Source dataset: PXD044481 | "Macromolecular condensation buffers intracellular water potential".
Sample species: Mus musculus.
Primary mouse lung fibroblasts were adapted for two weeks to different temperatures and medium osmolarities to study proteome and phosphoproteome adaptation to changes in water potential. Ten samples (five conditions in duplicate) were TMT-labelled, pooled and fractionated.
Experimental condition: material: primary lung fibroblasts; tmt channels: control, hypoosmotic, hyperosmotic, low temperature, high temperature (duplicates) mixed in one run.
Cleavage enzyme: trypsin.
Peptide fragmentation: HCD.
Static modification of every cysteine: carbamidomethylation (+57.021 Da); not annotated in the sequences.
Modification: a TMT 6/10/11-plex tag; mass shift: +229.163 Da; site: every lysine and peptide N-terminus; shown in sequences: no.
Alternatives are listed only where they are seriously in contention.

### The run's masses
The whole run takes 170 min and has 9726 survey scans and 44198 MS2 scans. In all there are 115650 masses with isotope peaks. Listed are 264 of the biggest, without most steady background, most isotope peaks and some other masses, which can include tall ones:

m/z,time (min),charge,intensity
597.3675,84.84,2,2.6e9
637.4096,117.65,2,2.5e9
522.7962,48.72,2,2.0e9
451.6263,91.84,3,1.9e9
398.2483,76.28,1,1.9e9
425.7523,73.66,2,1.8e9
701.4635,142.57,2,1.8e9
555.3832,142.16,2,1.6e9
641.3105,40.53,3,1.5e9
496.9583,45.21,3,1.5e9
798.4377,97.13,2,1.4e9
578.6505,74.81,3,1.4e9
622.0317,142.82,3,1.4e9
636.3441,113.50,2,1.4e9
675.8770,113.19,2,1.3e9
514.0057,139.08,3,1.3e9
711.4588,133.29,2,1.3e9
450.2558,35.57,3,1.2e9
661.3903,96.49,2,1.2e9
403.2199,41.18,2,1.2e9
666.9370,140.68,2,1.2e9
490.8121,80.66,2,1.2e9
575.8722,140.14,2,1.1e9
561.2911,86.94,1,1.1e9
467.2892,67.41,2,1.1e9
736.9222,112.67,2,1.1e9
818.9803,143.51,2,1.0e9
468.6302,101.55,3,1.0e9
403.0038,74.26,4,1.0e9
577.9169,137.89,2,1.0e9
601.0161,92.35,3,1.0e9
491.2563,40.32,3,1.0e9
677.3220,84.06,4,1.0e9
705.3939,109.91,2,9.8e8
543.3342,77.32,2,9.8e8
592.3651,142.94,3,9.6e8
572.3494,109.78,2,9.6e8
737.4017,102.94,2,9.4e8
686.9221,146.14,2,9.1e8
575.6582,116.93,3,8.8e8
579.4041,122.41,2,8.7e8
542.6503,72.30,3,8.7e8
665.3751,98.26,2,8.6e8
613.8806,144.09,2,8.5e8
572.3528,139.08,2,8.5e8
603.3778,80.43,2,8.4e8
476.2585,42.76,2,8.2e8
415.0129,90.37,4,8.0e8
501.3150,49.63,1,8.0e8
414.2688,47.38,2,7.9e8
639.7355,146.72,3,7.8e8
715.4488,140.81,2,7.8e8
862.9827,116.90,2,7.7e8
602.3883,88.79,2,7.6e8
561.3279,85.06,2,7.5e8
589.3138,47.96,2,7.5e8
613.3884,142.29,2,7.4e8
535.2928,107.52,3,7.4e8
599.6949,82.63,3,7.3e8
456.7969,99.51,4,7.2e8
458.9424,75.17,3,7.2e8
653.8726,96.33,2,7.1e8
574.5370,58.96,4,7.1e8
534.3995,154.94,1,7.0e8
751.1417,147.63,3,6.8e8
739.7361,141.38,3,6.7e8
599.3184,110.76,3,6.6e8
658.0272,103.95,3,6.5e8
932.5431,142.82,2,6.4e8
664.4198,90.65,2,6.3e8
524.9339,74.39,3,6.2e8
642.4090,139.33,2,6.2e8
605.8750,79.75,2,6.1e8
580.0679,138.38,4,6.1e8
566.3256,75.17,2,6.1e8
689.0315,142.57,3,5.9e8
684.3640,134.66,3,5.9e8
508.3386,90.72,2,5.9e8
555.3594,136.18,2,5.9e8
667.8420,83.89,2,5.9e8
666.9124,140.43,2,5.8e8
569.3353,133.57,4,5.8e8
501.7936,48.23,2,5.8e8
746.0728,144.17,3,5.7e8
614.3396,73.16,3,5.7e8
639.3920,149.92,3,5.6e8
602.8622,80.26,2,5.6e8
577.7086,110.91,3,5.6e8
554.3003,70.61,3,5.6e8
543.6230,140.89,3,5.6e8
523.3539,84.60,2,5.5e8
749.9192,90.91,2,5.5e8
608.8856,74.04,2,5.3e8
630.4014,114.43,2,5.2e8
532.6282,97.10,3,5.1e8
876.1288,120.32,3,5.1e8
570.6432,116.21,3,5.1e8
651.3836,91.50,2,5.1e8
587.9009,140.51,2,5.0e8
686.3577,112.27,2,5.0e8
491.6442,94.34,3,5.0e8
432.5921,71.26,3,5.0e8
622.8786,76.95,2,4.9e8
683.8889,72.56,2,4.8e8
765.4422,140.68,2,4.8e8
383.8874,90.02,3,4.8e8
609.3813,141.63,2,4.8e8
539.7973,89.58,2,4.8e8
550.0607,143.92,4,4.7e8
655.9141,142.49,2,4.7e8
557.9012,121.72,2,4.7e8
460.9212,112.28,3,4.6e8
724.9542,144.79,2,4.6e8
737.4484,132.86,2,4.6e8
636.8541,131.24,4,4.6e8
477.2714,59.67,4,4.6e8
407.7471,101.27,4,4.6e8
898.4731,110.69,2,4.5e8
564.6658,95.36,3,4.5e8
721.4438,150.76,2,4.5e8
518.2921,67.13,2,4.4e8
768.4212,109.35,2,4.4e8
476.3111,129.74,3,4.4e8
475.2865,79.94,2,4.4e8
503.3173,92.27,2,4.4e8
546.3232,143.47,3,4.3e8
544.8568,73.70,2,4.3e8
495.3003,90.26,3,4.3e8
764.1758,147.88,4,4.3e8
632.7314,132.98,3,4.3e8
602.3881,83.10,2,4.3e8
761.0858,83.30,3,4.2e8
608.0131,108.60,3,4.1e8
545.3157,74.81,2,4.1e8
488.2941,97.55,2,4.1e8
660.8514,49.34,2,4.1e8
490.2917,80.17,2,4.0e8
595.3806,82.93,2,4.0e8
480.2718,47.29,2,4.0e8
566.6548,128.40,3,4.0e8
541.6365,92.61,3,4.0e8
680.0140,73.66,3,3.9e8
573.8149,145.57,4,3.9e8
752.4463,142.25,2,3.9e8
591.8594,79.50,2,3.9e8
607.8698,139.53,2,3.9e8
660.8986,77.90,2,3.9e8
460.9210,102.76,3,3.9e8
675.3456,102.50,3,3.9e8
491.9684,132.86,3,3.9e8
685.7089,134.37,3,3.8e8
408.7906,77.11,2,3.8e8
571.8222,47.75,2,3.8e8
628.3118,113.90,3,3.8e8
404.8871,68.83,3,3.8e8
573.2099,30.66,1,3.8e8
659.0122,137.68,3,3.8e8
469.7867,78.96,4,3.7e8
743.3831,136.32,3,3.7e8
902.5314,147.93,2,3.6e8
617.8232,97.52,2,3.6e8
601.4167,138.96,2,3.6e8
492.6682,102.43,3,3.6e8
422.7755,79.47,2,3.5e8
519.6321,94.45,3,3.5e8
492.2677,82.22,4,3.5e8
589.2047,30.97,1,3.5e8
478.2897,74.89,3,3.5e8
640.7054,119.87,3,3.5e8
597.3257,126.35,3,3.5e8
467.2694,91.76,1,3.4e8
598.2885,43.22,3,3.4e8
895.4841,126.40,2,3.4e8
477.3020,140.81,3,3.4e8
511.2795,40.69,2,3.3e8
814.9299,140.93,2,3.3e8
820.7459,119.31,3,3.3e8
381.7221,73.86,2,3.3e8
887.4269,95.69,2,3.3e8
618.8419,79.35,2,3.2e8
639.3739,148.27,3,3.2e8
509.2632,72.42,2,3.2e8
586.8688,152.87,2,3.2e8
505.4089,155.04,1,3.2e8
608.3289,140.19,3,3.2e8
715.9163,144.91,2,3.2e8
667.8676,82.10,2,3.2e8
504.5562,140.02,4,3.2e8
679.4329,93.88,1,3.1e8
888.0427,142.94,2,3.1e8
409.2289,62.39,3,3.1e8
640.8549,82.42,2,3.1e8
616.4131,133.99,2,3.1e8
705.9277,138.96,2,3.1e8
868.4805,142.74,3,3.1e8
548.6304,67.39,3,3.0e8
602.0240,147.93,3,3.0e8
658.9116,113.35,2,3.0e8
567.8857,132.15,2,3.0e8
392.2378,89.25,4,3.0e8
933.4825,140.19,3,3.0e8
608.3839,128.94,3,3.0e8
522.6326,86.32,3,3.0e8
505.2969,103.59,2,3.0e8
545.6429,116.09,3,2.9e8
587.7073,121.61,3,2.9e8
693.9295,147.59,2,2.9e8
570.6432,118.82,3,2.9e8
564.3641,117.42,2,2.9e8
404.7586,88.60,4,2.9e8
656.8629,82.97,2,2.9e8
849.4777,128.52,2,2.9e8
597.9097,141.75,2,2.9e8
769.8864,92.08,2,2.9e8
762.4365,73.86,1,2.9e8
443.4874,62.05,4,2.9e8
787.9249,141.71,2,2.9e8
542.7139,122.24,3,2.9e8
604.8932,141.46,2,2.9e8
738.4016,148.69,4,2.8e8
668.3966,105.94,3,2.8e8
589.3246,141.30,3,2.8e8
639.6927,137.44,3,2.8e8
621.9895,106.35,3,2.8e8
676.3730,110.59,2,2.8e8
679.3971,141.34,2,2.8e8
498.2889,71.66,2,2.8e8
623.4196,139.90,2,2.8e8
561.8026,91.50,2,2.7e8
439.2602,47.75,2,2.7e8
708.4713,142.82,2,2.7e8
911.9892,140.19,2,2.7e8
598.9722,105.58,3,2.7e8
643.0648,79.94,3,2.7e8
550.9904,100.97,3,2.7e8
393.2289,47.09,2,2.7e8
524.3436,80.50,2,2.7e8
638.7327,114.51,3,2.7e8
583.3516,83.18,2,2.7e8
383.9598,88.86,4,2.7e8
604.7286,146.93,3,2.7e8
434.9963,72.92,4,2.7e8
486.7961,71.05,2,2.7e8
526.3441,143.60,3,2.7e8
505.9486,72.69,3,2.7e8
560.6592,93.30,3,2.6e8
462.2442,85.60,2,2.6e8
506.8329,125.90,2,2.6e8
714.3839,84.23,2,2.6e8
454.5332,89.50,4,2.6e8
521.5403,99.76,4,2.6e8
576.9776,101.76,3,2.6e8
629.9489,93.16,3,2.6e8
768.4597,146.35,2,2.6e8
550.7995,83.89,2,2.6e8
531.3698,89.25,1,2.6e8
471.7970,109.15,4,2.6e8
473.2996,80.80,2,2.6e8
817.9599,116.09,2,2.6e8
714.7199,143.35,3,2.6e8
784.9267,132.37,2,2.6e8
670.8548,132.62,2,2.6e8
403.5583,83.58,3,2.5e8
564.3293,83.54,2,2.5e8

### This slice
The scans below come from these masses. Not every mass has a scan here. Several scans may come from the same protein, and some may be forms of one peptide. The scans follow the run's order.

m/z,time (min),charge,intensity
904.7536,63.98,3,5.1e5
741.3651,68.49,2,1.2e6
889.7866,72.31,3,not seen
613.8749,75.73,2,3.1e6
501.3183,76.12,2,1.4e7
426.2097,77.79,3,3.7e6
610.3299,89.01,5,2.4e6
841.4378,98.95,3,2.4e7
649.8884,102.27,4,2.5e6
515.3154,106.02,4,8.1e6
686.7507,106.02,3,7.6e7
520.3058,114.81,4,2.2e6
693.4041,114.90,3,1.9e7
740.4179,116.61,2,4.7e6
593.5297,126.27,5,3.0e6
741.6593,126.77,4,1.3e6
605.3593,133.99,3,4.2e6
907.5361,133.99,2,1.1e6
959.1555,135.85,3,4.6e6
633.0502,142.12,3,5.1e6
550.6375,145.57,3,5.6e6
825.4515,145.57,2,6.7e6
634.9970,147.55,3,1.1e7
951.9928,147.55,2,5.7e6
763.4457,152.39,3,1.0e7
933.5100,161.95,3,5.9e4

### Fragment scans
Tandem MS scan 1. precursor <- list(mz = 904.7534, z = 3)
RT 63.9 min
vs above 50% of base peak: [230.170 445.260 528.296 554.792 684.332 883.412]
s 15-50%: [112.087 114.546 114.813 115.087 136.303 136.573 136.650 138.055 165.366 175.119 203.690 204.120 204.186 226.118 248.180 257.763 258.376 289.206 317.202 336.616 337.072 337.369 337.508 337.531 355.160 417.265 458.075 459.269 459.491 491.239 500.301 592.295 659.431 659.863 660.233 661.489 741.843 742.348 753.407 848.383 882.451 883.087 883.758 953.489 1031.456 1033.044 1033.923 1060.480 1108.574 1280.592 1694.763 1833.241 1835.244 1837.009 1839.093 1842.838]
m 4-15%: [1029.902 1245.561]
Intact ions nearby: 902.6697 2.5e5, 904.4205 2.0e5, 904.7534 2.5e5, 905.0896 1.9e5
Matched peaks: -
Candidate: no confident match

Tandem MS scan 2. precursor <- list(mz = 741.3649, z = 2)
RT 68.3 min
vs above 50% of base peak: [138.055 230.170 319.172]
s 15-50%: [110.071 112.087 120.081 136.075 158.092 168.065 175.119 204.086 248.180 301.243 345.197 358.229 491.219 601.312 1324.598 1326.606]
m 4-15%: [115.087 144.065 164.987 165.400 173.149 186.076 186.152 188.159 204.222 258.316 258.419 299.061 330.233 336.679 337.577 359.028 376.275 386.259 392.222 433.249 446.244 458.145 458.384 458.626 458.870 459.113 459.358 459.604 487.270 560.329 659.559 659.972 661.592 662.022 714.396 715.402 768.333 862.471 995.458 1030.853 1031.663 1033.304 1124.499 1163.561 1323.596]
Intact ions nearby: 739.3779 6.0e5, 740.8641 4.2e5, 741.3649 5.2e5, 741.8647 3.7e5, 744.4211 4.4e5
Matched peaks:
| m/z | ion |
|---|---|
| 175.119 | y(1)+ |
| 319.172 | y(3)+ |
| 491.219 | y(5)+ |
| 358.229 | b(1)+ |
| 487.270 | b(2)+ |
| 601.312 | b(3)+ |
| 714.396 | b(4)+ |
| 158.092 | y(1)-NH3+ |
| 330.233 | a(1)+ |
| 112.087 | Imm-R-NH3 |
| 120.081 | Imm-F |
| 230.170 | cleaved tag |
| 715.402 | b(4)+ 13C |
Candidate: QENLFEGDSGR picked at isotope +1
Confidence in the match: almost certain
Source protein: Tetratricopeptide repeat protein 27 (Ttc27, Q8CD92)

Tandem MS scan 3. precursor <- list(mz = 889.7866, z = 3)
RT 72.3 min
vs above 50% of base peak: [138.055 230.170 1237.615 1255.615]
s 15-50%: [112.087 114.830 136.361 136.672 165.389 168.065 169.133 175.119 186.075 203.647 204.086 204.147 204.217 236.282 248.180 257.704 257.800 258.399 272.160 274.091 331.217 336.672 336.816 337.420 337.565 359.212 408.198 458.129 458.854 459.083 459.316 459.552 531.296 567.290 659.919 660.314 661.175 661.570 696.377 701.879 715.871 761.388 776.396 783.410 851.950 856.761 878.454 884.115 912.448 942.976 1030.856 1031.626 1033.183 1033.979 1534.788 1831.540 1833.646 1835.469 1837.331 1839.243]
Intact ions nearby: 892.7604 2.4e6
Matched peaks:
| m/z | ion |
|---|---|
| 272.160 | y(3)+ |
| 696.377 | y(7)+ |
| 783.410 | y(8)+ |
| 912.448 | y(9)+ |
| 1237.615 | y(12)+ |
| 1534.788 | y(15)+ |
| 359.212 | b(1)+ |
| 531.296 | b(3)+ |
| 776.396 | b(6)+ |
| 567.290 | b(9)++ |
| 715.871 | b(12)++ |
| 878.454 | b(15)++ |
| 942.976 | b(16)++ |
| 331.217 | a(1)+ |
| 884.115 | p-NH3+++ |
| 112.087 | Imm-R-NH3 |
| 230.170 | cleaved tag |
Candidate: ETAGSTNSRPSIPVEESPGRNPGV
Confidence in the match: highly likely
Source protein: Metal transporter CNNM3 (Cnnm3, Q32NY4)

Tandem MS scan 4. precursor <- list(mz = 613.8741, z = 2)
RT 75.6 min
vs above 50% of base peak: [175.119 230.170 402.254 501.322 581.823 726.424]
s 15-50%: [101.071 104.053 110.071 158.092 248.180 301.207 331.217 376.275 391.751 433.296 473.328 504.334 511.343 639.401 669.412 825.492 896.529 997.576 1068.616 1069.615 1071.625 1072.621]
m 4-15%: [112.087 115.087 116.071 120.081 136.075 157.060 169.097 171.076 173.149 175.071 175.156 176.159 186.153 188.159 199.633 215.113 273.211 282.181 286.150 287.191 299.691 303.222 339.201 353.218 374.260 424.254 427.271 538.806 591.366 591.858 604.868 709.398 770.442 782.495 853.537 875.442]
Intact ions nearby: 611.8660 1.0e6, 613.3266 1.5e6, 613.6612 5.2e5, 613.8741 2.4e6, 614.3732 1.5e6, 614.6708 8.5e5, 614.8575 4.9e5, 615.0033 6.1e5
Matched peaks:
| m/z | ion |
|---|---|
| 175.119 | y(1)+ |
| 726.424 | y(8)+ |
| 825.492 | y(9)+ |
| 896.529 | y(10)+ |
| 331.217 | b(1)+ |
| 402.254 | b(2)+ |
| 501.322 | b(3)+ |
| 669.412 | b(5)+ |
| 782.495 | b(6)+ |
| 853.537 | b(7)+ |
| 158.092 | y(1)-NH3+ |
| 215.113 | y(2)-NH3+ |
| 286.150 | y(3)-NH3+ |
| 709.398 | y(8)-NH3+ |
| 303.222 | a(1)+ |
| 374.260 | a(2)+ |
| 473.328 | a(3)+ |
| 604.868 | p-H2O++ |
| 282.181 | int PAL |
| 339.201 | int AVPA |
| 353.218 | int PALA |
| 424.254 | int PALAA |
| 112.087 | Imm-R-NH3 |
| 230.170 | cleaved tag |
Candidate: TAVPALAAAGR
Confidence in the match: almost certain
Source protein: Protein Shroom1 (Shroom1, Q5SX79)
Likely also present: APLQMTSSSDSAGK [z=3] - y(1)+ 376.275, y(2)+ 433.296, y(3)+ 504.334, b(3)+ 511.343, y(4)+ 591.366, b(4)+ 639.401, b(5)+ 770.442

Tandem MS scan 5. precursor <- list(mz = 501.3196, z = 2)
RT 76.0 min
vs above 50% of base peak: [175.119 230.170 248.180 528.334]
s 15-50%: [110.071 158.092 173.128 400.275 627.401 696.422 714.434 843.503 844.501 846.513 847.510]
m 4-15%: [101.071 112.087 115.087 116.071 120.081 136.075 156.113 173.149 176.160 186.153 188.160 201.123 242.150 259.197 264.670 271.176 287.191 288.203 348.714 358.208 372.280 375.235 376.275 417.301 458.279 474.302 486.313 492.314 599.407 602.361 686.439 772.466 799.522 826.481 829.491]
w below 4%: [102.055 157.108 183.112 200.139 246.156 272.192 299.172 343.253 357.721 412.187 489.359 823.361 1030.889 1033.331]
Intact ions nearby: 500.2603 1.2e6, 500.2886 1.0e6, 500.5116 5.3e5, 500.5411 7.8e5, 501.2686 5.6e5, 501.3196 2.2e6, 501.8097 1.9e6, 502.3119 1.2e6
Matched peaks:
| m/z | ion |
|---|---|
| 175.119 | y(1)+ |
| 288.203 | y(2)+ |
| 375.235 | y(3)+ |
| 474.302 | y(4)+ |
| 602.361 | y(5)+ |
| 287.191 | b(1)+ |
| 400.275 | b(2)+ |
| 528.334 | b(3)+ |
| 627.401 | b(4)+ |
| 714.434 | b(5)+ |
| 157.108 | y(1)-H2O+ |
| 158.092 | y(1)-NH3+ |
| 271.176 | y(2)-NH3+ |
| 358.208 | y(3)-NH3+ |
| 696.422 | b(5)-H2O+ |
| 259.197 | a(1)+ |
| 372.280 | a(2)+ |
| 599.407 | a(4)+ |
| 686.439 | a(5)+ |
| 492.314 | p-H2O++ |
| 173.128 | int SI-CO |
| 183.112 | int SI-H2O |
| 201.123 | int SI |
| 242.150 | int LQ |
| 101.071 | Imm-Q |
| 112.087 | Imm-R-NH3 |
| 230.170 | cleaved tag |
Candidate: GLQVSIR
Confidence in the match: almost certain
Source protein: VPS10 domain-containing receptor SorCS2 (Sorcs2, Q9EPR5)

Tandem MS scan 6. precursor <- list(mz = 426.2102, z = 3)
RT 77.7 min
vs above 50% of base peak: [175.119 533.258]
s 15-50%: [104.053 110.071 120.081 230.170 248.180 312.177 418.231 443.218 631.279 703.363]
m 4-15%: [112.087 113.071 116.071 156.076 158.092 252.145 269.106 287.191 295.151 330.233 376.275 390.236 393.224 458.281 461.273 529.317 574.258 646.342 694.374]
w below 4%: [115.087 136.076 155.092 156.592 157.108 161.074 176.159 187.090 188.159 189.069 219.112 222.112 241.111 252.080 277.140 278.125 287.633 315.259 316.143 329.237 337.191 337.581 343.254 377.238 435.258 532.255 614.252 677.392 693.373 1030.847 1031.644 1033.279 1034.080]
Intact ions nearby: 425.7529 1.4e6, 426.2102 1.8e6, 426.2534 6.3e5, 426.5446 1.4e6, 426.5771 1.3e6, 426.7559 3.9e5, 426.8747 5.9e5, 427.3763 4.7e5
Matched peaks:
| m/z | ion |
|---|---|
| 175.119 | y(1)+ |
| 312.177 | y(2)+ |
| 156.592 | y(2)++ |
| 443.218 | y(3)+ |
| 222.112 | y(3)++ |
| 574.258 | y(4)+ |
| 287.633 | y(4)++ |
| 631.279 | y(5)+ |
| 316.143 | y(5)++ |
| 287.191 | b(1)+ |
| 418.231 | b(2)+ |
| 533.258 | b(3)+ |
| 646.342 | b(4)+ |
| 703.363 | b(5)+ |
| 157.108 | y(1)-H2O+ |
| 158.092 | y(1)-NH3+ |
| 295.151 | y(2)-NH3+ |
| 614.252 | y(5)-NH3+ |
| 390.236 | a(2)+ |
| 161.074 | int GM-CO |
| 189.069 | int GM |
| 241.111 | int MH-CO |
| 269.106 | int MH |
| 104.053 | Imm-M |
| 110.071 | Imm-H |
| 112.087 | Imm-R-NH3 |
| 230.170 | cleaved tag |
Candidate: GMDLGMMHR
Confidence in the match: almost certain
Source protein: Translation initiation factor IF-3, mitochondrial (Mtif3, Q9CZD5)

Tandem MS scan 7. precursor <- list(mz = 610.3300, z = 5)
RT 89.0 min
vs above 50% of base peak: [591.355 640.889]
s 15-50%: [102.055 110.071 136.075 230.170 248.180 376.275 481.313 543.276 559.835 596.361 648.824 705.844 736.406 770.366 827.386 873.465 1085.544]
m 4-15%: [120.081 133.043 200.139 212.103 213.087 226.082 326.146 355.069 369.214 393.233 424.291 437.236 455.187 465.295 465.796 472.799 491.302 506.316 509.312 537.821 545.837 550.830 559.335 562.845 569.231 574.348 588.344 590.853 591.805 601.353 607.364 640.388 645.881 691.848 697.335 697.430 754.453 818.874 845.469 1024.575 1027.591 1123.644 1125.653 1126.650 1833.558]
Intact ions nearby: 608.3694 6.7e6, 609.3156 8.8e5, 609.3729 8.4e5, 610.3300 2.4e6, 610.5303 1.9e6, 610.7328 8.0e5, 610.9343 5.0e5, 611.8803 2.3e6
Matched peaks:
| m/z | ion |
|---|---|
| 376.275 | y(1)+ |
| 424.291 | y(3)++ |
| 481.313 | y(4)++ |
| 562.845 | y(5)++ |
| 591.355 | y(6)++ |
| 640.889 | y(7)++ |
| 697.430 | y(8)++ |
| 465.295 | y(8)+++ |
| 754.453 | y(9)++ |
| 393.233 | b(1)+ |
| 506.316 | b(2)+ |
| 607.364 | b(3)+ |
| 736.406 | b(4)+ |
| 873.465 | b(5)+ |
| 437.236 | b(5)++ |
| 1085.544 | b(7)+ |
| 543.276 | b(7)++ |
| 591.805 | b(8)++ |
| 648.824 | b(9)++ |
| 705.844 | b(10)++ |
| 770.366 | b(11)++ |
| 827.386 | b(12)++ |
| 472.799 | y(4)-NH3++ |
| 697.335 | b(10)-NH3++ |
| 818.874 | b(12)-NH3++ |
| 845.469 | a(5)+ |
| 212.103 | int PN |
| 213.087 | int PD |
| 326.146 | int PNN |
| 455.187 | int PNNE |
| 569.231 | int PNNEN |
| 102.055 | Imm-E |
| 110.071 | Imm-H |
| 136.075 | Imm-Y |
| 230.170 | cleaved tag |
Candidate: YLTEHPDPNNENIVGYNNKK picked at isotope +1
Confidence in the match: almost certain
Source protein: Pre-mRNA-processing-splicing factor 8 (Prpf8, Q99PV0)

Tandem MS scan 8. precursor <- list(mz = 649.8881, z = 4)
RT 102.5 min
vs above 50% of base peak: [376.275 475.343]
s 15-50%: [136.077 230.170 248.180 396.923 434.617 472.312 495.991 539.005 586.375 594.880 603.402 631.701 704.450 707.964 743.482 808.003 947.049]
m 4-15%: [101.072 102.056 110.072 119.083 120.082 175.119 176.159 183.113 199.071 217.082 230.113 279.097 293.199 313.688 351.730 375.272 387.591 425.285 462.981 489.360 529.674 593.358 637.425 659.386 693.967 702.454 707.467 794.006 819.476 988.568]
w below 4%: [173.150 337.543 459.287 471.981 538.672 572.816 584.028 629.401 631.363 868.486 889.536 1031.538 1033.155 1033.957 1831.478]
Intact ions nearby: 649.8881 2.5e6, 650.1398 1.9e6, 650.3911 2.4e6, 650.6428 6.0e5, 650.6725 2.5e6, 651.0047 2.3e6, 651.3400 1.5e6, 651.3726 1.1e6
Matched peaks:
| m/z | ion |
|---|---|
| 376.275 | y(1)+ |
| 475.343 | y(2)+ |
| 603.402 | y(3)+ |
| 704.450 | y(4)+ |
| 819.476 | y(5)+ |
| 702.454 | b(2)+ |
| 351.730 | b(2)++ |
| 594.880 | b(4)++ |
| 396.923 | b(4)+++ |
| 434.617 | b(5)+++ |
| 707.964 | b(6)++ |
| 472.312 | b(6)+++ |
| 743.482 | b(7)++ |
| 495.991 | b(7)+++ |
| 808.003 | b(8)++ |
| 539.005 | b(8)+++ |
| 889.536 | b(9)++ |
| 593.358 | b(9)+++ |
| 947.049 | b(10)++ |
| 631.701 | b(10)+++ |
| 586.375 | y(3)-NH3+ |
| 988.568 | b(11)-H2O++ |
| 199.071 | int DT-H2O |
| 217.082 | int DT |
| 230.113 | int TQ |
| 279.097 | int YD |
| 101.072 | Imm-Q |
| 102.056 | Imm-E |
| 136.077 | Imm-Y |
| 230.170 | cleaved tag |
Candidate: KDKEIIAEYDTQVK
Confidence in the match: almost certain
Source protein: SLIT-ROBO Rho GTPase-activating protein 2 (Srgap2, Q91Z67)

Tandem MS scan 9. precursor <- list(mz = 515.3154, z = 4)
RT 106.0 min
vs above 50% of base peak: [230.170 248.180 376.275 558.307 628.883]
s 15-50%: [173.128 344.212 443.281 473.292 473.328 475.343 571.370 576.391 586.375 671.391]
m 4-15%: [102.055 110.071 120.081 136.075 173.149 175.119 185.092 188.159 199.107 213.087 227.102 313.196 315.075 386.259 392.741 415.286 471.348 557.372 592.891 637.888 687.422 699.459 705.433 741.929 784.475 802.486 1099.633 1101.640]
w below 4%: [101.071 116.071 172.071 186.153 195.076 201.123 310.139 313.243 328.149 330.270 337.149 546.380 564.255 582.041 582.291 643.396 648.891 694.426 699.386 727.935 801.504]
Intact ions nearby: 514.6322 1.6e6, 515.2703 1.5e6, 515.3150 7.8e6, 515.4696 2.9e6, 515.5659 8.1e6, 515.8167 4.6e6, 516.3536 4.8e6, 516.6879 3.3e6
Matched peaks:
| m/z | ion |
|---|---|
| 376.275 | y(1)+ |
| 475.343 | y(2)+ |
| 576.391 | y(3)+ |
| 705.433 | y(4)+ |
| 802.486 | y(5)+ |
| 637.888 | y(7)++ |
| 694.426 | y(8)++ |
| 344.212 | b(1)+ |
| 443.281 | b(2)+ |
| 558.307 | b(3)+ |
| 671.391 | b(4)+ |
| 784.475 | b(5)+ |
| 571.370 | b(6)++ |
| 628.883 | b(7)++ |
| 741.929 | b(9)++ |
| 687.422 | y(4)-H2O+ |
| 392.741 | y(5)-H2O++ |
| 415.286 | a(2)+ |
| 643.396 | a(4)+ |
| 173.128 | int TV-CO |
| 185.092 | int DP-CO |
| 199.107 | int PE-CO |
| 201.123 | int TV |
| 213.087 | int DP |
| 227.102 | int PE |
| 310.139 | int PET-H2O |
| 328.149 | int PET |
| 471.348 | int LK |
| 473.292 | int KD |
| 586.375 | int LKD |
| 699.386 | int KDPE |
| 699.459 | int DILK |
| 102.055 | Imm-E |
| 230.170 | cleaved tag |
Candidate: NVDILKDPETVK
Confidence in the match: almost certain
Source protein: Exportin-1 (Xpo1, Q6P5F9)

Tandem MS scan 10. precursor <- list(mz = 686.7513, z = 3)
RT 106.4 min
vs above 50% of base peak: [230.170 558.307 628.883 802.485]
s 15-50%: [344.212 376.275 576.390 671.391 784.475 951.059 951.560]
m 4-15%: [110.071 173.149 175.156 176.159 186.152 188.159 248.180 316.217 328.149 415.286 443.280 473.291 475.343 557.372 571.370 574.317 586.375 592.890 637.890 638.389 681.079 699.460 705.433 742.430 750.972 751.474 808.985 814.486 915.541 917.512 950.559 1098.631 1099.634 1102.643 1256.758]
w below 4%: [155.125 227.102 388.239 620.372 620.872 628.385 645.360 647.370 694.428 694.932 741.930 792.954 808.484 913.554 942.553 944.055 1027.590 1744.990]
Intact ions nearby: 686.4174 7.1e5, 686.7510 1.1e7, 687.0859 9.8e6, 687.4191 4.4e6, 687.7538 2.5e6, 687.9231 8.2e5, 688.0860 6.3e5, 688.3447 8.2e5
The same neutral mass as scan 9, at another charge and at about the same time. Shared peaks include that scan's b(9)++, y(1)+, y(2)+, y(3)+, y(4)+, y(5)+, y(7)++ and y(8)++.
Matched peaks:
| m/z | ion |
|---|---|
| 376.275 | y(1)+ |
| 475.343 | y(2)+ |
| 576.390 | y(3)+ |
| 705.433 | y(4)+ |
| 802.485 | y(5)+ |
| 917.512 | y(6)+ |
| 637.890 | y(7)++ |
| 694.428 | y(8)++ |
| 750.972 | y(9)++ |
| 808.484 | y(10)++ |
| 344.212 | b(1)+ |
| 443.280 | b(2)+ |
| 558.307 | b(3)+ |
| 671.391 | b(4)+ |
| 784.475 | b(5)+ |
| 571.370 | b(6)++ |
| 1256.758 | b(7)+ |
| 628.883 | b(7)++ |
| 741.930 | b(9)++ |
| 620.372 | b(7)-NH3++ |
| 316.217 | a(1)+ |
| 415.286 | a(2)+ |
| 681.079 | p-NH3+++ |
| 227.102 | int PE |
| 328.149 | int PET |
| 473.291 | int KD |
| 586.375 | int LKD |
| 699.460 | int DILK |
| 230.170 | cleaved tag |
| 620.872 | b(7)-NH3++ 13C |
| 638.389 | y(7)++ 13C |
| 694.932 | y(8)++ 13C |
| 742.430 | b(9)++ 13C |
| 751.474 | y(9)++ 13C |
| 808.985 | y(10)++ 13C |
Candidate: NVDILKDPETVK
Confidence in the match: almost certain
Source protein: Exportin-1 (Xpo1, Q6P5F9)

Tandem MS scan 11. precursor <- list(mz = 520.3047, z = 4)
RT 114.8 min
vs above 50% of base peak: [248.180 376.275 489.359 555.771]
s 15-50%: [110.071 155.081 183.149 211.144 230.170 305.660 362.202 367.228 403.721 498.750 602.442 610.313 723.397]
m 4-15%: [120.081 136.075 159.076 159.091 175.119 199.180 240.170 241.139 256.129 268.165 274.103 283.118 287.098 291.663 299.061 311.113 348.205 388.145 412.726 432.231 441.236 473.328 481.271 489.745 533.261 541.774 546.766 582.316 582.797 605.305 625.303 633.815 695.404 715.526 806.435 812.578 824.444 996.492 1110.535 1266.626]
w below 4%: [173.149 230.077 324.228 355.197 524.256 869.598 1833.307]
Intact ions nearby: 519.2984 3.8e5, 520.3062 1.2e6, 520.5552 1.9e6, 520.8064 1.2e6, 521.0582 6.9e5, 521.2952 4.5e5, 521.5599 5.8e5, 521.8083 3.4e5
Matched peaks:
| m/z | ion |
|---|---|
| 376.275 | y(1)+ |
| 489.359 | y(2)+ |
| 602.442 | y(3)+ |
| 715.526 | y(4)+ |
| 812.578 | y(5)+ |
| 869.598 | y(6)+ |
| 367.228 | b(1)+ |
| 481.271 | b(2)+ |
| 241.139 | b(2)++ |
| 610.313 | b(3)+ |
| 305.660 | b(3)++ |
| 723.397 | b(4)+ |
| 362.202 | b(4)++ |
| 824.444 | b(5)+ |
| 412.726 | b(5)++ |
| 441.236 | b(6)++ |
| 996.492 | b(7)+ |
| 498.750 | b(7)++ |
| 1110.535 | b(8)+ |
| 555.771 | b(8)++ |
| 605.305 | b(9)++ |
| 1266.626 | b(10)+ |
| 633.815 | b(10)++ |
| 806.435 | b(5)-H2O+ |
| 403.721 | b(5)-H2O++ |
| 432.231 | b(6)-H2O++ |
| 489.745 | b(7)-H2O++ |
| 546.766 | b(8)-H2O++ |
| 625.303 | b(10)-NH3++ |
| 582.316 | a(3)+ |
| 695.404 | a(4)+ |
| 155.081 | int GP |
| 159.076 | int TG |
| 183.149 | int PL-CO |
| 211.144 | int PL |
| 230.077 | int DN |
| 268.165 | int GPL |
| 274.103 | int TGD |
| 287.098 | int GDN |
| 324.228 | int PLI |
| 388.145 | int TGDN |
| 110.071 | Imm-H |
| 230.170 | cleaved tag |
Candidate: HNELTGDNVGPLILK
Confidence in the match: almost certain
Source protein: CDGSH iron-sulfur domain-containing protein 2 (Cisd2, Q9CQB5)

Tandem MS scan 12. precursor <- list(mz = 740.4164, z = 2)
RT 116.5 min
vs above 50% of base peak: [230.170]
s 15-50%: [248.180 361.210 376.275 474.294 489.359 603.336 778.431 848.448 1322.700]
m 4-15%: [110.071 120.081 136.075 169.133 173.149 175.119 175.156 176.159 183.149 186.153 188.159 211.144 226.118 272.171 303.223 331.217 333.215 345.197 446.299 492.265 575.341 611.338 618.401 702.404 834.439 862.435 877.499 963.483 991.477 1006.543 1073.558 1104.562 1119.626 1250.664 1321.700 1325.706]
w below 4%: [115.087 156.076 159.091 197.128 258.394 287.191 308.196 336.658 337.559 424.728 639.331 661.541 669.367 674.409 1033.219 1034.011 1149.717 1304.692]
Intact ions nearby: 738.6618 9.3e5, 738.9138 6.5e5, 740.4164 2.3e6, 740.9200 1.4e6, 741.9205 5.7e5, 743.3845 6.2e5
Matched peaks:
| m/z | ion |
|---|---|
| 376.275 | y(1)+ |
| 489.359 | y(2)+ |
| 618.401 | y(3)+ |
| 778.431 | y(4)+ |
| 877.499 | y(5)+ |
| 1006.543 | y(6)+ |
| 1119.626 | y(7)+ |
| 361.210 | b(1)+ |
| 474.294 | b(2)+ |
| 603.336 | b(3)+ |
| 702.404 | b(4)+ |
| 862.435 | b(5)+ |
| 991.477 | b(6)+ |
| 1104.562 | b(7)+ |
| 333.215 | a(1)+ |
| 446.299 | a(2)+ |
| 575.341 | a(3)+ |
| 674.409 | a(4)+ |
| 834.439 | a(5)+ |
| 963.483 | a(6)+ |
| 230.170 | cleaved tag |
Candidate: MLEVCELK
Confidence in the match: almost certain
Source protein: Phosphatidylinositol-3-phosphate phosphatase MTMR7 (Mtmr7, Q9Z2C9)

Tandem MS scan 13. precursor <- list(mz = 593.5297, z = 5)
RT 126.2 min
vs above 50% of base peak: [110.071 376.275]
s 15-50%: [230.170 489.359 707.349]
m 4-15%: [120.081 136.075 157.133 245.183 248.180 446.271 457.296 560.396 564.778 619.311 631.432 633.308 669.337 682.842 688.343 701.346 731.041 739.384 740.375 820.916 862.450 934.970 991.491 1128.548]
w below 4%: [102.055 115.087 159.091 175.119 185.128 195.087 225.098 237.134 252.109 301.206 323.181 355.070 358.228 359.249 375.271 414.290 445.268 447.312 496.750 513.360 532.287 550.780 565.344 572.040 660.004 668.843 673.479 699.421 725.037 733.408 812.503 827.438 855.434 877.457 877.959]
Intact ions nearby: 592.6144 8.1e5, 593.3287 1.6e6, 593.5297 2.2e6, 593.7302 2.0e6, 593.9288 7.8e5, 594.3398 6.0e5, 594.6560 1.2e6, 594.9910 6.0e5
Matched peaks:
| m/z | ion |
|---|---|
| 376.275 | y(1)+ |
| 489.359 | y(2)+ |
| 245.183 | y(2)++ |
| 560.396 | y(3)+ |
| 631.432 | y(4)+ |
| 358.228 | b(1)+ |
| 457.296 | b(2)+ |
| 733.408 | b(4)+ |
| 862.450 | b(5)+ |
| 991.491 | b(6)+ |
| 1128.548 | b(7)+ |
| 564.778 | b(7)++ |
| 633.308 | b(8)++ |
| 682.842 | b(9)++ |
| 739.384 | b(10)++ |
| 820.916 | b(11)++ |
| 877.457 | b(12)++ |
| 934.970 | b(13)++ |
| 669.337 | b(14)+++ |
| 688.343 | b(15)+++ |
| 707.349 | b(16)+++ |
| 740.375 | b(17)+++ |
| 359.249 | y(1)-NH3+ |
| 157.133 | int IA-CO |
| 185.128 | int IA |
| 195.087 | int HG |
| 237.134 | int HV |
| 252.109 | int HGG |
| 102.055 | Imm-E |
| 110.071 | Imm-H |
| 120.081 | Imm-F |
| 136.075 | Imm-Y |
| 230.170 | cleaved tag |
| 877.959 | b(12)++ 13C |
Candidate: QVFEEEHHVLYLDHGGVIAAIK picked at isotope +1
Confidence in the match: almost certain
Source protein: VPS10 domain-containing receptor SorCS2 (Sorcs2, Q9EPR5)

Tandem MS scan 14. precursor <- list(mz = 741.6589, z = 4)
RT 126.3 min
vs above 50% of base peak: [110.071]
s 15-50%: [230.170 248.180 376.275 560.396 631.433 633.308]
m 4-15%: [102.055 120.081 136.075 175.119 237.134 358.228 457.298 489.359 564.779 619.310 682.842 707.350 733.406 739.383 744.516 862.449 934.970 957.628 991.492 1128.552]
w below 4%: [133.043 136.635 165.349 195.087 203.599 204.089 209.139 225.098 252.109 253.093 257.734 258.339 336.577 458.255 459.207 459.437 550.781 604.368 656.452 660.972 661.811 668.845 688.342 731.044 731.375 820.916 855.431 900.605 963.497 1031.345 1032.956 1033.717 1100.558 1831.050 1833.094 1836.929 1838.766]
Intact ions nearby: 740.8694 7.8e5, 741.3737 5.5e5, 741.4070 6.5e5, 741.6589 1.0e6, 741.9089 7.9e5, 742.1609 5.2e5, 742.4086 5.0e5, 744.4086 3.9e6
Matched peaks:
| m/z | ion |
|---|---|
| 376.275 | y(1)+ |
| 489.359 | y(2)+ |
| 560.396 | y(3)+ |
| 631.433 | y(4)+ |
| 744.516 | y(5)+ |
| 900.605 | y(7)+ |
| 957.628 | y(8)+ |
| 358.228 | b(1)+ |
| 457.298 | b(2)+ |
| 604.368 | b(3)+ |
| 733.406 | b(4)+ |
| 862.449 | b(5)+ |
| 991.492 | b(6)+ |
| 1128.552 | b(7)+ |
| 564.779 | b(7)++ |
| 633.308 | b(8)++ |
| 682.842 | b(9)++ |
| 739.383 | b(10)++ |
| 820.916 | b(11)++ |
| 934.970 | b(13)++ |
| 688.342 | b(15)+++ |
| 707.350 | b(16)+++ |
| 963.497 | a(6)+ |
| 1100.558 | a(7)+ |
| 195.087 | int HG |
| 209.139 | int HV-CO |
| 225.098 | int DH-CO |
| 237.134 | int HV |
| 252.109 | int HGG |
| 253.093 | int DH |
| 102.055 | Imm-E |
| 110.071 | Imm-H |
| 120.081 | Imm-F |
| 136.075 | Imm-Y |
| 230.170 | cleaved tag |
Candidate: QVFEEEHHVLYLDHGGVIAAIK picked at isotope +1
Confidence in the match: almost certain
Source protein: VPS10 domain-containing receptor SorCS2 (Sorcs2, Q9EPR5)

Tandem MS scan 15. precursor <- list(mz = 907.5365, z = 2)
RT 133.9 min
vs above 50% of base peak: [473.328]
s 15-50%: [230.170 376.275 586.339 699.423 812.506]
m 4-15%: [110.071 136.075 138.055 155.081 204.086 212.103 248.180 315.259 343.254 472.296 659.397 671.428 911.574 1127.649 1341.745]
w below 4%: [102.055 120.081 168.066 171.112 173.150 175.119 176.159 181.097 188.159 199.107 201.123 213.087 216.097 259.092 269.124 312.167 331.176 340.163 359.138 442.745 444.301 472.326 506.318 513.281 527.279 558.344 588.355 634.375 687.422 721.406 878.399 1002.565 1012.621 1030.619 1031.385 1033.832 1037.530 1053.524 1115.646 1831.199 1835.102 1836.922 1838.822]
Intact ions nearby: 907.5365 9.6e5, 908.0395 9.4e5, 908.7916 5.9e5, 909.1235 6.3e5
Matched peaks:
| m/z | ion |
|---|---|
| 376.275 | y(1)+ |
| 473.328 | y(2)+ |
| 588.355 | y(3)+ |
| 687.422 | y(4)+ |
| 1002.565 | y(7)+ |
| 1115.646 | y(8)+ |
| 343.254 | b(1)+ |
| 472.296 | b(2)+ |
| 586.339 | b(3)+ |
| 699.423 | b(4)+ |
| 812.506 | b(5)+ |
| 911.574 | b(6)+ |
| 1012.621 | b(7)+ |
| 1127.649 | b(8)+ |
| 1341.745 | b(10)+ |
| 315.259 | a(1)+ |
| 444.301 | a(2)+ |
| 558.344 | a(3)+ |
| 671.428 | a(4)+ |
| 201.123 | int VT |
| 213.087 | int DP |
| 102.055 | Imm-E |
| 230.170 | cleaved tag |
Candidate: LENIIVTDVDPK
Confidence in the match: almost certain
Source protein: Intermembrane lipid transfer protein VPS13C (Vps13c, Q8BX70)

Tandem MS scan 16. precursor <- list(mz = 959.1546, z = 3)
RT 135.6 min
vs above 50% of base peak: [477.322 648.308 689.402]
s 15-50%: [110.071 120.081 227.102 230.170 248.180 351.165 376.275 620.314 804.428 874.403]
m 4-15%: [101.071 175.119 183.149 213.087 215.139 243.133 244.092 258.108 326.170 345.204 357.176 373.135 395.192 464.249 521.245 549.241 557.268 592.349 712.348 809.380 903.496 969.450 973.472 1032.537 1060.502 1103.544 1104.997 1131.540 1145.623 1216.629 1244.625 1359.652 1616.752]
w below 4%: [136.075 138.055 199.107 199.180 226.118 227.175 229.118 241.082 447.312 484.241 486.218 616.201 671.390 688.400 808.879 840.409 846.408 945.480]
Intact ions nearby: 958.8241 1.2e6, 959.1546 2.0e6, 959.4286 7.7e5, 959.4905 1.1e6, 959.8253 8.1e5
Matched peaks: -
Candidate: unknown

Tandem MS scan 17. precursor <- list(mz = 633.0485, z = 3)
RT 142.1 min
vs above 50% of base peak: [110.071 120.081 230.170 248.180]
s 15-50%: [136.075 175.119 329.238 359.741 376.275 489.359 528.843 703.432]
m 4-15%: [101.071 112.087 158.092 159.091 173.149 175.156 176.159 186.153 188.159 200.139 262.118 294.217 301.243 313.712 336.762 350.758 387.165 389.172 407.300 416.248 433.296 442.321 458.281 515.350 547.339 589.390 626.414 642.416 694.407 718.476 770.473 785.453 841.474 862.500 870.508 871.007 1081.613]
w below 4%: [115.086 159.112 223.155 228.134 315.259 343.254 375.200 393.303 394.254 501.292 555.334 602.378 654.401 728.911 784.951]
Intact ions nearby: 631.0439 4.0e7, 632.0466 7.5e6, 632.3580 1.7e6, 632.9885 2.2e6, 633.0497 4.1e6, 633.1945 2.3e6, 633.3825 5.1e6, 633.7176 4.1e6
Matched peaks:
| m/z | ion |
|---|---|
| 175.119 | y(1)+ |
| 718.476 | y(4)+ |
| 359.741 | y(4)++ |
| 1081.613 | y(7)+ |
| 784.951 | y(11)++ |
| 329.238 | b(1)+ |
| 442.321 | b(2)+ |
| 589.390 | b(3)+ |
| 703.432 | b(4)+ |
| 158.092 | y(1)-NH3+ |
| 515.350 | y(2)-NH3+ |
| 301.243 | a(1)+ |
| 375.200 | int LFN |
| 112.087 | Imm-R-NH3 |
| 120.081 | Imm-F |
| 230.170 | cleaved tag |
Candidate: VLFNITFDSVKR
Confidence in the match: almost certain
Source protein: Chaperone Ric-8A (Ric8a, Q3TIR3)

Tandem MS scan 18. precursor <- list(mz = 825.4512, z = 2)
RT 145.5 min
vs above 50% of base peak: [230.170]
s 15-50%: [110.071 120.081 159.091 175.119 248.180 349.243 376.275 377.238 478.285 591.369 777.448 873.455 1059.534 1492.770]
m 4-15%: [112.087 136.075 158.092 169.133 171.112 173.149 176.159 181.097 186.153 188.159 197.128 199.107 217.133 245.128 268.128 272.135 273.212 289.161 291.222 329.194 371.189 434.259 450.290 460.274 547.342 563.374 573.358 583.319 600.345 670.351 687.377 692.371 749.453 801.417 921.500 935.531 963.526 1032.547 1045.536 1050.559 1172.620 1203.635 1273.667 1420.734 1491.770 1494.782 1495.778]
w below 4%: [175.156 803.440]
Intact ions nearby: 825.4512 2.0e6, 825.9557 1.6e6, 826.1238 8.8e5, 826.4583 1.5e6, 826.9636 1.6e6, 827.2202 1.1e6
Matched peaks:
| m/z | ion |
|---|---|
| 175.119 | y(1)+ |
| 289.161 | y(2)+ |
| 600.345 | y(5)+ |
| 687.377 | y(6)+ |
| 873.455 | y(7)+ |
| 1059.534 | y(8)+ |
| 1172.620 | y(9)+ |
| 1273.667 | y(10)+ |
| 377.238 | b(1)+ |
| 478.285 | b(2)+ |
| 591.369 | b(3)+ |
| 777.448 | b(4)+ |
| 963.526 | b(5)+ |
| 1050.559 | b(6)+ |
| 158.092 | y(1)-NH3+ |
| 272.135 | y(2)-NH3+ |
| 583.319 | y(5)-NH3+ |
| 670.351 | y(6)-NH3+ |
| 460.274 | b(2)-H2O+ |
| 573.358 | b(3)-H2O+ |
| 1032.547 | b(6)-H2O+ |
| 349.243 | a(1)+ |
| 450.290 | a(2)+ |
| 563.374 | a(3)+ |
| 749.453 | a(4)+ |
| 935.531 | a(5)+ |
| 171.112 | int PT-CO |
| 181.097 | int PT-H2O |
| 199.107 | int PT |
| 112.087 | Imm-R-NH3 |
| 120.081 | Imm-F |
| 159.091 | Imm-W |
| 230.170 | cleaved tag |
Candidate: FTLWWSPTINR
Confidence in the match: almost certain
Source protein: Pre-mRNA-processing-splicing factor 8 (Prpf8, Q99PV0)

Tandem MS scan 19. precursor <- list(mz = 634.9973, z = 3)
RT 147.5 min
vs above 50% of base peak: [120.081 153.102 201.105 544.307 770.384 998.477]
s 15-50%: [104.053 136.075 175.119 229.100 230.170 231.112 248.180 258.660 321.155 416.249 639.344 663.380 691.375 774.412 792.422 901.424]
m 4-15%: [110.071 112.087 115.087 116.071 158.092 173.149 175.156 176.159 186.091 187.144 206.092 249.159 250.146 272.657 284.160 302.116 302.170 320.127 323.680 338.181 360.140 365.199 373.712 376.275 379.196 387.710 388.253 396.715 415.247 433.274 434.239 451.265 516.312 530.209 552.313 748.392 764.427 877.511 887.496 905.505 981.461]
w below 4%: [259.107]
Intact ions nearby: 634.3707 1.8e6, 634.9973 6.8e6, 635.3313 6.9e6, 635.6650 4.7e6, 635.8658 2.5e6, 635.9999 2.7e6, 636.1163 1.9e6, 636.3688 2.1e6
Matched peaks:
| m/z | ion |
|---|---|
| 175.119 | y(1)+ |
| 338.181 | y(2)+ |
| 451.265 | y(3)+ |
| 552.313 | y(4)+ |
| 639.344 | y(5)+ |
| 770.384 | y(6)+ |
| 901.424 | y(7)+ |
| 998.477 | y(8)+ |
| 416.249 | b(1)+ |
| 544.307 | b(2)+ |
| 691.375 | b(3)+ |
| 792.422 | b(4)+ |
| 905.505 | b(5)+ |
| 158.092 | y(1)-NH3+ |
| 321.155 | y(2)-NH3+ |
| 434.239 | y(3)-NH3+ |
| 774.412 | b(4)-H2O+ |
| 887.496 | b(5)-H2O+ |
| 388.253 | a(1)+ |
| 516.312 | a(2)+ |
| 663.380 | a(3)+ |
| 764.427 | a(4)+ |
| 877.511 | a(5)+ |
| 201.105 | int PM-CO |
| 229.100 | int PM |
| 284.160 | int STL-H2O |
| 302.116 | int MST-H2O |
| 302.170 | int STL |
| 320.127 | int MST |
| 360.140 | int PMM |
| 104.053 | Imm-M |
| 112.087 | Imm-R-NH3 |
| 120.081 | Imm-F |
| 136.075 | Imm-Y |
| 230.170 | cleaved tag |
Candidate: WQFTLPMMSTLYR
Confidence in the match: almost certain
Source protein: Pre-mRNA-processing-splicing factor 8 (Prpf8, Q99PV0)

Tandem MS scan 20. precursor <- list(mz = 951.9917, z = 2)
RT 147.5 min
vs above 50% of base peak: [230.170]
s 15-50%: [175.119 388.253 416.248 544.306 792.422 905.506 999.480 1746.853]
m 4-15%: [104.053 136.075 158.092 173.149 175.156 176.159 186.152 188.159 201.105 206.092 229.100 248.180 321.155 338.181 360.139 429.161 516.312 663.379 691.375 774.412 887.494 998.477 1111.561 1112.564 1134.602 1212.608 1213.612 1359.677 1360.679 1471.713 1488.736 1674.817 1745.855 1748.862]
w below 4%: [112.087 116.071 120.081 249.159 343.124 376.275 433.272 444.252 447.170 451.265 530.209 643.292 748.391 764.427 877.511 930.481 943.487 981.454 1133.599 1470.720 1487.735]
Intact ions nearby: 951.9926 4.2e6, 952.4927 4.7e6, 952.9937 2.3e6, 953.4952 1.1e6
The same neutral mass as scan 19, in a different charge state and at about the same time. Shared peaks include scan 19's b(2)+, b(3)+, b(4)+, b(5)+, y(1)+, y(2)+, y(3)+ and y(8)+.
Matched peaks:
| m/z | ion |
|---|---|
| 175.119 | y(1)+ |
| 338.181 | y(2)+ |
| 451.265 | y(3)+ |
| 998.477 | y(8)+ |
| 1111.561 | y(9)+ |
| 1212.608 | y(10)+ |
| 1359.677 | y(11)+ |
| 1487.735 | y(12)+ |
| 416.248 | b(1)+ |
| 544.306 | b(2)+ |
| 691.375 | b(3)+ |
| 792.422 | b(4)+ |
| 905.506 | b(5)+ |
| 1133.599 | b(7)+ |
| 158.092 | y(1)-NH3+ |
| 321.155 | y(2)-NH3+ |
| 981.454 | y(8)-NH3+ |
| 1470.720 | y(12)-NH3+ |
| 774.412 | b(4)-H2O+ |
| 887.494 | b(5)-H2O+ |
| 388.253 | a(1)+ |
| 516.312 | a(2)+ |
| 663.379 | a(3)+ |
| 764.427 | a(4)+ |
| 877.511 | a(5)+ |
| 943.487 | p-NH3++ |
| 201.105 | int PM-CO |
| 229.100 | int PM |
| 360.139 | int PMM |
| 447.170 | int PMMS |
| 104.053 | Imm-M |
| 112.087 | Imm-R-NH3 |
| 120.081 | Imm-F |
| 136.075 | Imm-Y |
| 230.170 | cleaved tag |
| 999.480 | y(8)+ 13C |
| 1471.713 | y(12)-NH3+ 13C |
Candidate: WQFTLPMMSTLYR
Confidence in the match: almost certain
Source protein: Pre-mRNA-processing-splicing factor 8 (Prpf8, Q99PV0)

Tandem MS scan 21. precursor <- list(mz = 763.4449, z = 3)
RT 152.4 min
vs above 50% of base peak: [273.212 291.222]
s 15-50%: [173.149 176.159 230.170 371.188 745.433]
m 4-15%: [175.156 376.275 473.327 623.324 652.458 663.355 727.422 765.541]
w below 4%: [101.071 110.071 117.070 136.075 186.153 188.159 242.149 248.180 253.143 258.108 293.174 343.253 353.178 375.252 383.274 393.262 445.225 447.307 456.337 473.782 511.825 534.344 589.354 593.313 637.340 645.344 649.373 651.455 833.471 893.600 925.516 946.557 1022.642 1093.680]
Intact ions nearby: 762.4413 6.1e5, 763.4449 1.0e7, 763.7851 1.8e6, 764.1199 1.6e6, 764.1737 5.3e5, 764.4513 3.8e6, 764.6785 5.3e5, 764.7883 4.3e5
Matched peaks:
| m/z | ion |
|---|---|
| 376.275 | y(1)+ |
| 473.327 | y(2)+ |
| 589.354 | b(3)+ |
| 833.471 | b(5)+ |
| 946.557 | b(6)+ |
| 110.071 | Imm-H |
| 136.075 | Imm-Y |
| 230.170 | cleaved tag |
Candidate: YPVPFLVEMLLFHPK
Confidence in the match: highly likely
Source protein: VPS10 domain-containing receptor SorCS2 (Sorcs2, Q9EPR5)

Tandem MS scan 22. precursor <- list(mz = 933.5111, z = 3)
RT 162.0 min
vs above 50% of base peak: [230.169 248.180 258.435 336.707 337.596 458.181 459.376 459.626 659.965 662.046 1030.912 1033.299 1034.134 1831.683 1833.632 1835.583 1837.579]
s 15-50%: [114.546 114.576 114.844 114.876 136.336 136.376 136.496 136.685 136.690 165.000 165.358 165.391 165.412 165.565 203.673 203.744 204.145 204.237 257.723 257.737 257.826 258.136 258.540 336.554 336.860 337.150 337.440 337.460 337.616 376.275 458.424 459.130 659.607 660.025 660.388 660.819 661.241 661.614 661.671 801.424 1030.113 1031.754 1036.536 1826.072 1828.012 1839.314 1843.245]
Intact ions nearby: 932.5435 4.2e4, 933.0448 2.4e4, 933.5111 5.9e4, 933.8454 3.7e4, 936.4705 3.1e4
Matched peaks: -
Candidate: unidentified

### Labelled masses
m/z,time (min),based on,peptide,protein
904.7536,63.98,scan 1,unlabelled,-
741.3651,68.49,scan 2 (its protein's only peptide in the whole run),QENLFEGDSGR picked at isotope +1,Ttc27 (rests on one peptide)
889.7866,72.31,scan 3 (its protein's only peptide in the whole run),ETAGSTNSRPSIPVEESPGRNPGV,Cnnm3 (rests on one peptide)
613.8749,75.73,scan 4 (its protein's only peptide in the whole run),TAVPALAAAGR,Shroom1 (rests on one peptide)
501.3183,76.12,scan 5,GLQVSIR,Sorcs2
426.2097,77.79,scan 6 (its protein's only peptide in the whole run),GMDLGMMHR,Mtif3 (rests on one peptide)
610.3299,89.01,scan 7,YLTEHPDPNNENIVGYNNKK picked at isotope +1,Prpf8
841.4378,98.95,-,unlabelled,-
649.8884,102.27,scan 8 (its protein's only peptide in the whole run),KDKEIIAEYDTQVK,Srgap2 (rests on one peptide)
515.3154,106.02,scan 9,NVDILKDPETVK,Xpo1
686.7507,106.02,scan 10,NVDILKDPETVK,Xpo1
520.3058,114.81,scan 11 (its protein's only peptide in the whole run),HNELTGDNVGPLILK,Cisd2 (rests on one peptide)
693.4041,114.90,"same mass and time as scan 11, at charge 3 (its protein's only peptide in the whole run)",HNELTGDNVGPLILK,Cisd2 (rests on one peptide)
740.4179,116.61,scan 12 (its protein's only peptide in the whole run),MLEVCELK,Mtmr7 (rests on one peptide)
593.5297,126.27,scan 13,QVFEEEHHVLYLDHGGVIAAIK picked at isotope +1,Sorcs2
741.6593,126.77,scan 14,QVFEEEHHVLYLDHGGVIAAIK picked at isotope +1,Sorcs2
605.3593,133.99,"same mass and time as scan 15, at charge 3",LENIIVTDVDPK,Vps13c
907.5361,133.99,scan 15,LENIIVTDVDPK,Vps13c
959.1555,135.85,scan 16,unlabelled,-
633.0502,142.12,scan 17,VLFNITFDSVKR,Ric8a
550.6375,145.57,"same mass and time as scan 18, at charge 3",FTLWWSPTINR,Prpf8
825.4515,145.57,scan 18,FTLWWSPTINR,Prpf8
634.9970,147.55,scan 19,WQFTLPMMSTLYR,Prpf8
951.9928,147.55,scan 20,WQFTLPMMSTLYR,Prpf8
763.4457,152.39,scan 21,YPVPFLVEMLLFHPK,Sorcs2
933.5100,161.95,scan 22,unlabelled,-

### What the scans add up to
- Scans 5, 13, 14 and 21: 3 peptides of VPS10 domain-containing receptor SorCS2 (Sorcs2, Q9EPR5). These scans cover residues 244-258, 556-577 and 782-788 of its 1159 residues.
- Scans 7, 18, 19 and 20: 3 peptides of Pre-mRNA-processing-splicing factor 8 (Prpf8, Q99PV0). These scans cover residues 228-240, 1113-1132 and 1534-1544 of its 2335 residues.